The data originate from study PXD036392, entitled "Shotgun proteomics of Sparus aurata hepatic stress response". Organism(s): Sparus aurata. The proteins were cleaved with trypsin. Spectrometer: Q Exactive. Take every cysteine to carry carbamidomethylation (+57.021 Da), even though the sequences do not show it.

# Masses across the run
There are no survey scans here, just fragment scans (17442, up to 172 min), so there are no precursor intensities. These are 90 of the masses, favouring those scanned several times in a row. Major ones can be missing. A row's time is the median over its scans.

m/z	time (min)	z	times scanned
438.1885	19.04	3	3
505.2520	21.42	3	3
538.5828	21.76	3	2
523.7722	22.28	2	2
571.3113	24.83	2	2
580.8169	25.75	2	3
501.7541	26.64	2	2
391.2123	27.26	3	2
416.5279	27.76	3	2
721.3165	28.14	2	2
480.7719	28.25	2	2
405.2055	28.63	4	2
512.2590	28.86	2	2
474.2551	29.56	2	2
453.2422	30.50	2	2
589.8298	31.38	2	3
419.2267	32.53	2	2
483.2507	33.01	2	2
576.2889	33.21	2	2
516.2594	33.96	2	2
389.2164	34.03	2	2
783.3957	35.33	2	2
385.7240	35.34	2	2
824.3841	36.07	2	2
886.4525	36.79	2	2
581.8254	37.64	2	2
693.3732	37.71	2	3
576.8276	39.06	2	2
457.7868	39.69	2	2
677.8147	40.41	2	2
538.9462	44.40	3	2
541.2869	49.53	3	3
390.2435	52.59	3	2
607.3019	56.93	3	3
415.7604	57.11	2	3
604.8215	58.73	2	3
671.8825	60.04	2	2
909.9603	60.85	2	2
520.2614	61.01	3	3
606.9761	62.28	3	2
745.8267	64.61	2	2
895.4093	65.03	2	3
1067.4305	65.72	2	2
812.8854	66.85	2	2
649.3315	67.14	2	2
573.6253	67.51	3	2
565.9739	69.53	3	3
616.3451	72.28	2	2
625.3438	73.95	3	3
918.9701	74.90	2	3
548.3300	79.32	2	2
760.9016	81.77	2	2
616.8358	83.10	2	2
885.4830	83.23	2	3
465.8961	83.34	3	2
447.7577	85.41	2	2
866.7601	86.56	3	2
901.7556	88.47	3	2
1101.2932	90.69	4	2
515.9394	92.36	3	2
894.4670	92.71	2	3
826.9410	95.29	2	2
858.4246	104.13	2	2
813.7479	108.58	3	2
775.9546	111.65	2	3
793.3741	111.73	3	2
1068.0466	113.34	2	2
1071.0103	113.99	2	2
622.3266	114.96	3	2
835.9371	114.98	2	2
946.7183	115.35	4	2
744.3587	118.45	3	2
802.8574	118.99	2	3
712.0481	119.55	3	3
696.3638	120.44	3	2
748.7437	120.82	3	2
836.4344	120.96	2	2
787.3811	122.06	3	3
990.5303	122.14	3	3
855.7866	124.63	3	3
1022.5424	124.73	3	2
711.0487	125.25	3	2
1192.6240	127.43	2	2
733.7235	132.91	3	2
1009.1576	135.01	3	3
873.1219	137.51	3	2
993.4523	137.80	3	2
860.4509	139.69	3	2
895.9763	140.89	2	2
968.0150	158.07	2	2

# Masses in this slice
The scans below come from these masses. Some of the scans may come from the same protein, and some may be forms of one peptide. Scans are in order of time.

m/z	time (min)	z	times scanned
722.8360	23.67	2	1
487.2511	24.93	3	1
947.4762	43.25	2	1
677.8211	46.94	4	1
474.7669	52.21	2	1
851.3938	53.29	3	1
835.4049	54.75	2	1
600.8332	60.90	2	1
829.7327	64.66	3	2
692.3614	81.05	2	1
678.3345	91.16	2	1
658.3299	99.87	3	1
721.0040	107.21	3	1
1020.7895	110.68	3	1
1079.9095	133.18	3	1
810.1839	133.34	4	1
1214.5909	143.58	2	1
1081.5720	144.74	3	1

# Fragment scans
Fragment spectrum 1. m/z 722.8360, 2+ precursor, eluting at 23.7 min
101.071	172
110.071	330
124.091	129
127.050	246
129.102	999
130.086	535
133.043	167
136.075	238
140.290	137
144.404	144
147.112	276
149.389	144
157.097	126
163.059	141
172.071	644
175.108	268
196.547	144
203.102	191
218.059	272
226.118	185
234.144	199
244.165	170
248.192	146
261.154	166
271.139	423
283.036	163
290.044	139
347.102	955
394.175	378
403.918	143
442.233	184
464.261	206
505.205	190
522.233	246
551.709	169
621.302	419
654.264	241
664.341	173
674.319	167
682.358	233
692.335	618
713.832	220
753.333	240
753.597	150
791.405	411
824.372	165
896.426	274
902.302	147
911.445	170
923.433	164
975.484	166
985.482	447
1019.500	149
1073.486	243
Best match: CGEIGHVAVQCSK
ID confidence: 99%
Protein: CCHC-type zinc finger, nucleic acid binding protein a (ZCCHC13, A0A671VZK3)
Fragment assignments: 101.07 imm(Q); 110.07 imm(H); 129.10 y1-H2O; 130.09 y1-NH3; 133.04 a1; 147.11 y1; 218.06 b2; 234.14 y2; 347.10 b3; 394.18 y3; 505.21 y4-NH3; 522.23 y4; 621.30 y5; 654.26 b6; 692.34 y6; 713.83 precursor-H2O²⁺; 753.33 b7; 791.41 y7; 824.37 b8; 911.45 y8-NH3; 923.43 b9; 985.48 y9

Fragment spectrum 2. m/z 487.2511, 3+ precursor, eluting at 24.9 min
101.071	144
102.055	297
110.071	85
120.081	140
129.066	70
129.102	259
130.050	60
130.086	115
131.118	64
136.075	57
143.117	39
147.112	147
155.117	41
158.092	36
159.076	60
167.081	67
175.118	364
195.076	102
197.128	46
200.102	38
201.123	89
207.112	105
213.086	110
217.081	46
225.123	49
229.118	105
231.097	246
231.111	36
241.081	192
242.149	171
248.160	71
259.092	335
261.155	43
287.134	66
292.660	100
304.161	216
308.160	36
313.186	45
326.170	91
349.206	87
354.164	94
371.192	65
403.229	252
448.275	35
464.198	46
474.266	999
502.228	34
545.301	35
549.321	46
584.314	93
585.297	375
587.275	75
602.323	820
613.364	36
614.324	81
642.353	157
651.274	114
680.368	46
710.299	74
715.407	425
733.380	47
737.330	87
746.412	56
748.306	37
Best match: KEASVSLNTGGDPGK
ID confidence: 45%
Close rivals: something else (55%)
Protein: Mical-like 2b (micall2b, A0A671TH46), if the peptide is right
Fragment assignments: 102.06 imm(E); 129.10 y1-H2O; 130.09 y1-NH3; 147.11 y1; 292.66 b6-H2O²⁺; 584.31 b6-H2O; 585.30 b6-NH3; 602.32 b6; 715.41 b7

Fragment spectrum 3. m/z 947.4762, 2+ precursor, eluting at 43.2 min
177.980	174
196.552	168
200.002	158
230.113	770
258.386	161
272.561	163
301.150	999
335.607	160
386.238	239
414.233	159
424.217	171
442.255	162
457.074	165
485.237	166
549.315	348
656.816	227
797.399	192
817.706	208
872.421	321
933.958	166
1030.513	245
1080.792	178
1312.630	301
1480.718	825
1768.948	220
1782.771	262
Best match: unassigned

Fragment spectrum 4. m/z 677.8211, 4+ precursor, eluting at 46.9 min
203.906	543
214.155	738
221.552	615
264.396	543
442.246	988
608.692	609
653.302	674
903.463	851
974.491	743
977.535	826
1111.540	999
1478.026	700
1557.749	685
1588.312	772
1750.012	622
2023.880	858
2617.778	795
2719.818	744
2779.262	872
Best match: RFYEGVNGPSTQSSSHAGDQELVSR
ID confidence: 60%
Close rivals: something else (40%)
Protein: Eukaryotic translation elongation factor 1 delta a (guanine nucleotide exchange protein) (eef1da, A0A671VK25), if the peptide is right
Fragment assignments: 653.30 b5; 903.46 y8; 974.49 y9; 1111.54 y10

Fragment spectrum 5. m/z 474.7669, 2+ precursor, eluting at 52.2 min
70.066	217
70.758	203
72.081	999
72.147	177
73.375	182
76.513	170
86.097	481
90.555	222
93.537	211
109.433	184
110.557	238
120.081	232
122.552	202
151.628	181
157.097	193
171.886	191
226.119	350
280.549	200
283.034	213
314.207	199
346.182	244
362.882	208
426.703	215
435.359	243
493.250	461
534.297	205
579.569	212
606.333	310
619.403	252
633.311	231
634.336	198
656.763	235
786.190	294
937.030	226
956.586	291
Best match: VGSVIFGNR
ID confidence: 99%
Protein: Pyridoxal phosphate homeostasis protein (PLPBP, A0A671TTM1)
Fragment assignments: 72.08 imm(V); 86.10 imm(L/I); 120.08 imm(F); 157.10 b2; 226.12 b3-H2O; 346.18 y3; 493.25 y4; 606.33 y5

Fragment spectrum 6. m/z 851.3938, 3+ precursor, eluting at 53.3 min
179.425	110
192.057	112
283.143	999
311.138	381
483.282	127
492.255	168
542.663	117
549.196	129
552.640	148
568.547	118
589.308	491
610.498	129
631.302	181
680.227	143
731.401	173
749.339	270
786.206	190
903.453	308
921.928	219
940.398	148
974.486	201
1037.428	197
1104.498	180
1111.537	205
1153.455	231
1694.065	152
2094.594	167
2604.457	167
Best match: FYEGVNGPSTQSSSHAGDQELVSR
ID confidence: 90%
Protein: Eukaryotic translation elongation factor 1 delta a (guanine nucleotide exchange protein) (eef1da, A0A671VK25)
Fragment assignments: 283.14 a2; 311.14 b2; 731.40 y6; 903.45 y8; 921.93 y18²⁺; 974.49 y9; 1111.54 y10

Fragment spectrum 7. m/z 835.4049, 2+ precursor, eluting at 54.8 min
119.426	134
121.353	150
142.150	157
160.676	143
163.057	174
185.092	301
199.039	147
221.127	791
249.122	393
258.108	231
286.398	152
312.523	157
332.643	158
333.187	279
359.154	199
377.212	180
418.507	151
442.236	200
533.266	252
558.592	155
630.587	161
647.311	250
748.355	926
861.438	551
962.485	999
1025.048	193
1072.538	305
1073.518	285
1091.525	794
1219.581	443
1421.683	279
Best match: TFTTQETITNAESAR
ID confidence: 99%
Protein: Glucose-6-phosphate isomerase (GPI, A0A671TGH4)
Fragment assignments: 221.13 a2; 249.12 b2; 258.11 internal QE; 333.19 y3; 359.15 internal TQE; 533.27 y5; 647.31 y6; 748.36 y7; 861.44 y8; 962.49 y9; 1073.52 y10-H2O; 1091.53 y10; 1219.58 y11; 1421.68 y13

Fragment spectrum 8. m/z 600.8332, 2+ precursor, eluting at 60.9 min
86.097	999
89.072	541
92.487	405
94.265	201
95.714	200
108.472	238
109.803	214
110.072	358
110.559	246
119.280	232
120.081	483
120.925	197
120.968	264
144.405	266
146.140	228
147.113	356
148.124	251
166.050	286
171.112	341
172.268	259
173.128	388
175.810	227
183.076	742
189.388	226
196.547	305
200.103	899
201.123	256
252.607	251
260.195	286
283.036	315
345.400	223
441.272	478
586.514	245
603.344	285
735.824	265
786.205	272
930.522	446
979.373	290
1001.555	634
Best match: AQASLNAGLDLK
ID confidence: 90%
Protein: MOB kinase activator 3A (MOB3A, A0A671XKA3)
Fragment assignments: 86.10 imm(L/I); 147.11 y1; 183.08 b2-NH3; 200.10 b2; 260.20 y2; 930.52 y9; 1001.56 y10

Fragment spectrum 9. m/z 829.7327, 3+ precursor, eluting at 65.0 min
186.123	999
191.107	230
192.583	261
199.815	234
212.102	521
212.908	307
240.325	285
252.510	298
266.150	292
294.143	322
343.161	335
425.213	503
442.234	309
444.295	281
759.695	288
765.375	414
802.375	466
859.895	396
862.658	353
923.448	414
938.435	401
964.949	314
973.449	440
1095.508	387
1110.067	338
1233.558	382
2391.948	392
Best match: NVQTVAGVDVGTNHGDYSNDVVAR
ID confidence: 90%
Protein: Lysozyme g (lys, B2RFG5)
Fragment assignments: 186.12 a2; 343.16 internal AGVD; 425.21 b4-H2O; 444.30 y4; 802.38 y15²⁺; 859.90 y16²⁺; 923.45 y8; 964.95 b19²⁺; 973.45 y19²⁺; 1095.51 y10

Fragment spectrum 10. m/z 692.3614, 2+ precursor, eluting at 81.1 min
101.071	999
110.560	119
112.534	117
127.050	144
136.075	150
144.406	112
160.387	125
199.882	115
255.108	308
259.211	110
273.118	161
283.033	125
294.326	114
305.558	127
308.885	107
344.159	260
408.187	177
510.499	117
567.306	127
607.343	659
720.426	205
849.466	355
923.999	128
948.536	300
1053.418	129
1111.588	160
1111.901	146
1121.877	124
Best match: GSQYVELPYTVK
ID confidence: 90%
Protein: N(6)-L-threonylcarbamoyladenine synthase (OSGEP, A0A671VPK1)
Fragment assignments: 101.07 imm(Q); 127.05 b2-H2O; 136.08 imm(Y); 255.11 b3-H2O; 273.12 b3; 607.34 y5; 720.43 y6; 849.47 y7; 948.54 y8

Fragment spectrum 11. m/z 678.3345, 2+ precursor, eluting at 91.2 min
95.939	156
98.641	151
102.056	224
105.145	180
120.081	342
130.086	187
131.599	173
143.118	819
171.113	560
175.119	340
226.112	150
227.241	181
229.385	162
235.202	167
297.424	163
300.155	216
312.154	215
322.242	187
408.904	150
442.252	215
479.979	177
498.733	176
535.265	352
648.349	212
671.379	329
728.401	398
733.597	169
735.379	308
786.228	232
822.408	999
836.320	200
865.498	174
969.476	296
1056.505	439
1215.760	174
Best match: GLESFSSISCIR
ID confidence: 99%
Protein: Metalloendopeptidase (LOC115580127, A0A671UHR6)
Fragment assignments: 102.06 imm(E); 120.08 imm(F); 143.12 a2; 171.11 b2; 175.12 y1; 300.16 b3; 535.27 y4; 648.35 y5; 735.38 y6; 822.41 y7; 969.48 y8; 1056.51 y9

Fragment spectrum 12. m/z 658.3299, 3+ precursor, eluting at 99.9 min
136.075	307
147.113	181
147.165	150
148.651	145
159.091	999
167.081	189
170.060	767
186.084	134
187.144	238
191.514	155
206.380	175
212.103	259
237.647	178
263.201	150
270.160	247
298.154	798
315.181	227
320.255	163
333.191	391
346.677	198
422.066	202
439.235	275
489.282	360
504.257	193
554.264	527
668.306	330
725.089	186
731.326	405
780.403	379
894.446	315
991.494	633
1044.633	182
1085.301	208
Best match: WKPPMIDNPNYQGVWK
ID confidence: 90%
Protein: Calnexin (CANX, A0A671UDM8)
Fragment assignments: 136.08 imm(Y); 147.11 y1; 159.09 imm(W); 212.10 internal NP; 298.15 b2-NH3; 315.18 b2; 333.19 y2; 439.24 internal PPMI; 489.28 y4; 554.26 internal PPMID; 668.31 internal PPMIDN; 780.40 y6; 894.45 y7; 991.49 y8

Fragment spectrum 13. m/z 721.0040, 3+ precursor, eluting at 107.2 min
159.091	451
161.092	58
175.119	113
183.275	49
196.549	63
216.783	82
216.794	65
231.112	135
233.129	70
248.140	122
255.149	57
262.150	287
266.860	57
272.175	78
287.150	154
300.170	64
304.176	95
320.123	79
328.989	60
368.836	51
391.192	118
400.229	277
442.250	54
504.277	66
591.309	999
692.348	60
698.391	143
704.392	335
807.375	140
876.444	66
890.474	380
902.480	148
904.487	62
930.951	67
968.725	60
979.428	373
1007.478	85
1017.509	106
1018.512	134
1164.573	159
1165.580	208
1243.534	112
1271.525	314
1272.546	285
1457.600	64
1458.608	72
Best match: FRPYQDGDYEWLSIESR
ID confidence: 99%
Protein: Metalloendopeptidase (LOC115580127, A0A671UHR6)
Fragment assignments: 159.09 imm(W); 175.12 y1; 262.15 y2; 272.18 internal WL-CO; 287.15 b2-NH3; 300.17 internal WL; 304.18 b2; 391.19 y3; 504.28 y4; 591.31 y5; 692.35 b5; 704.39 y6; 807.38 b6; 890.47 y7; 979.43 b8; 1164.57 y9-H2O; 1165.58 y9-H2O iso1; 1243.53 a10; 1271.53 b10; 1457.60 b11; 1458.61 b11 iso1

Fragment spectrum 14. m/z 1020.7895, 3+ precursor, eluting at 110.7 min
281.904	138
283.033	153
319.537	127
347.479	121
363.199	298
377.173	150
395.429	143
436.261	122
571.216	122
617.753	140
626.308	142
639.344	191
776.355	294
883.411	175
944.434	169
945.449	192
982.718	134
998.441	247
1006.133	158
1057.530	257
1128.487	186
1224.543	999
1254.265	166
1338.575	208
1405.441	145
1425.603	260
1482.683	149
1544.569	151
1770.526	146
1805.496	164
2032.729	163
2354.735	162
Best match: GGSSFKPDPALMDFGQSNPEDEDLYSTR
ID confidence: 90%
Protein: MICOS complex subunit (apool, A0A671YGB1)
Fragment assignments: 363.20 y3; 639.34 y5; 776.36 b8; 883.41 y7; 944.43 b10; 998.44 y8; 1057.53 b11; 1224.54 y10; 1338.58 y11; 1425.60 y12

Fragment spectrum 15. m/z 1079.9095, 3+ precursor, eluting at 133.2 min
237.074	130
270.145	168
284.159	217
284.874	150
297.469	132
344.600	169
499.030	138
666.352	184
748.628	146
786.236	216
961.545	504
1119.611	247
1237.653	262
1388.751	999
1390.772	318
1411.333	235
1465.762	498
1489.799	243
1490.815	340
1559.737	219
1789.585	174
Best match: KPIHLSFDIDAIDPSVTPATGTPVVGGLTYR
ID confidence: 60%
Close rivals: something else (40%)
Protein: Arginase (ARG1, A0A671WQ21), if the peptide is right
Fragment assignments: 270.15 internal TPA; 284.16 internal PSV; 666.35 y6; 961.55 y9; 1119.61 y11; 1237.65 b11; 1388.75 y14; 1465.76 b13; 1489.80 y15; 1490.82 y15 iso1

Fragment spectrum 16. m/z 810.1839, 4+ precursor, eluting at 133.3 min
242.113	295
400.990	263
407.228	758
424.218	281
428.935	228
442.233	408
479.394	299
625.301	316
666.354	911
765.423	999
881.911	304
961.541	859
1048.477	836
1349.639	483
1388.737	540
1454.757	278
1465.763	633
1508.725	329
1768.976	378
Best match: KPIHLSFDIDAIDPSVTPATGTPVVGGLTYR
ID confidence: 60%
Close rivals: something else (40%)
Protein: Arginase (ARG1, A0A671WQ21), if the peptide is right
Fragment assignments: 666.35 y6; 765.42 y7; 961.54 y9; 1388.74 y14; 1465.76 b13
Probable co-eluting peptide: ISATSIFFESMPYK/2 at m/z 810.90, with 407.23 y3; 625.30 y5; 1048.48 y8; 1349.64 y11

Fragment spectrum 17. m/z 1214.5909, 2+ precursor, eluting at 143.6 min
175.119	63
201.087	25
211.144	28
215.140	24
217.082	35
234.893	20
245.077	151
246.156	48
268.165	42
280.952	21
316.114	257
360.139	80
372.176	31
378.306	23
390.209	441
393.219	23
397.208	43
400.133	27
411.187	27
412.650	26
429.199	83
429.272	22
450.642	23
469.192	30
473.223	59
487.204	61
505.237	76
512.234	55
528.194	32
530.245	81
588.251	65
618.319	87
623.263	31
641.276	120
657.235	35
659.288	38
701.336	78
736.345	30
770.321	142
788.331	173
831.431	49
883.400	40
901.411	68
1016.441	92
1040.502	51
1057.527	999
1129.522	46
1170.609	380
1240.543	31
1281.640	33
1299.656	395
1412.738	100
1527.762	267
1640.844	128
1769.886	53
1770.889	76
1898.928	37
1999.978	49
Best match: DEALTEEIDIELPENVIDGSAR
ID confidence: 99%
Protein: Uncharacterized protein (LOC115568978, A0A671UC62)
Fragment assignments: 175.12 y1; 201.09 internal EA; 211.14 internal LP; 215.14 internal LT; 217.08 a2; 245.08 b2; 246.16 y2; 316.11 b3; 360.14 internal TEE; 372.18 internal EEI; 390.21 y4; 411.19 b4-H2O; 429.20 b4; 473.22 internal LTEE; 487.20 internal EEID; 505.24 y5; 512.23 b5-H2O; 530.25 b5; 618.32 y6; 641.28 b6-H2O; 659.29 b6; 770.32 b7-H2O; 788.33 b7; 831.43 y8; 883.40 b8-H2O; 901.41 b8; 1016.44 b9; 1040.50 y10-NH3; 1057.53 y10; 1129.52 b10; 1170.61 y11; 1281.64 y12-H2O; 1299.66 y12; 1412.74 y13; 1527.76 y14; 1640.84 y15; 1769.89 y16; 1770.89 y16 iso1; 1898.93 y17; 1999.98 y18

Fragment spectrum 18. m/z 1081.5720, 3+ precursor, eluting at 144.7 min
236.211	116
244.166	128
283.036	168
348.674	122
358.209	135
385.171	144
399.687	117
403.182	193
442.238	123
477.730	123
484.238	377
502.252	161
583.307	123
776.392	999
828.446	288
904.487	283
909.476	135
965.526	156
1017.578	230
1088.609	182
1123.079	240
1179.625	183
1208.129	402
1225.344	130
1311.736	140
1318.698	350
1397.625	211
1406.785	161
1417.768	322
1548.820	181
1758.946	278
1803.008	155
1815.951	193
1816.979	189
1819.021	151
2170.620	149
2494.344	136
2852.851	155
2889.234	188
Best match: SISDVVNIGIGGSDLGPLMVTEALKPYSAGGPK
ID confidence: 99%
Protein: Glucose-6-phosphate isomerase (GPI, A0A671TGH4)
Fragment assignments: 244.17 y2; 358.21 y4; 385.17 b4-H2O; 403.18 b4; 484.24 b5-H2O; 502.25 b5; 583.31 b6-H2O; 776.39 y8; 828.45 b8; 904.49 y9; 1017.58 y10; 1088.61 y11; 1123.08 y23²⁺; 1179.63 y24²⁺; 1208.13 y25²⁺; 1318.70 y13; 1417.77 y14; 1548.82 y15; 1758.95 y17; 1815.95 y18

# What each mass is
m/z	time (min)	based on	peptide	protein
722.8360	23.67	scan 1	CGEIGHVAVQCSK	ZCCHC13
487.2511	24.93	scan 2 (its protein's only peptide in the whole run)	KEASVSLNTGGDPGK (only a guess)	micall2b, if the peptide is right (rests on one peptide)
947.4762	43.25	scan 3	unknown	-
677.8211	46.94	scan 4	RFYEGVNGPSTQSSSHAGDQELVSR (uncertain)	eef1da, if the peptide is right
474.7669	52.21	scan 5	VGSVIFGNR	PLPBP
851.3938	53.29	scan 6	FYEGVNGPSTQSSSHAGDQELVSR	eef1da
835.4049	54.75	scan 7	TFTTQETITNAESAR	GPI
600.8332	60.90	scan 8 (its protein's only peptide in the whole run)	AQASLNAGLDLK	MOB3A (rests on one peptide)
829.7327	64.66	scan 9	NVQTVAGVDVGTNHGDYSNDVVAR	lys
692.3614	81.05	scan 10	GSQYVELPYTVK	OSGEP
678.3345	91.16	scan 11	GLESFSSISCIR	Metalloendopeptidase (A0A671UHR6)
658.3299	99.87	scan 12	WKPPMIDNPNYQGVWK	CANX
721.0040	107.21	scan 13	FRPYQDGDYEWLSIESR	Metalloendopeptidase (A0A671UHR6)
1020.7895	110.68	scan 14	GGSSFKPDPALMDFGQSNPEDEDLYSTR	apool
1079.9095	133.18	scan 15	KPIHLSFDIDAIDPSVTPATGTPVVGGLTYR (uncertain)	ARG1, if the peptide is right
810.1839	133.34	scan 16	KPIHLSFDIDAIDPSVTPATGTPVVGGLTYR (uncertain)	ARG1, if the peptide is right
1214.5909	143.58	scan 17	DEALTEEIDIELPENVIDGSAR	Uncharacterized protein (A0A671UC62)
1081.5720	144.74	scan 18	SISDVVNIGIGGSDLGPLMVTEALKPYSAGGPK	GPI

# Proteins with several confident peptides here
- Scans 7 and 18: 2 peptides of Glucose-6-phosphate isomerase (GPI, A0A671TGH4). These scans cover residues 145-177 and 209-223 of its 557 residues.
- Scans 11 and 13: 2 peptides of Metalloendopeptidase (LOC115580127, A0A671UHR6). These scans cover residues 110-138 of its 268 residues.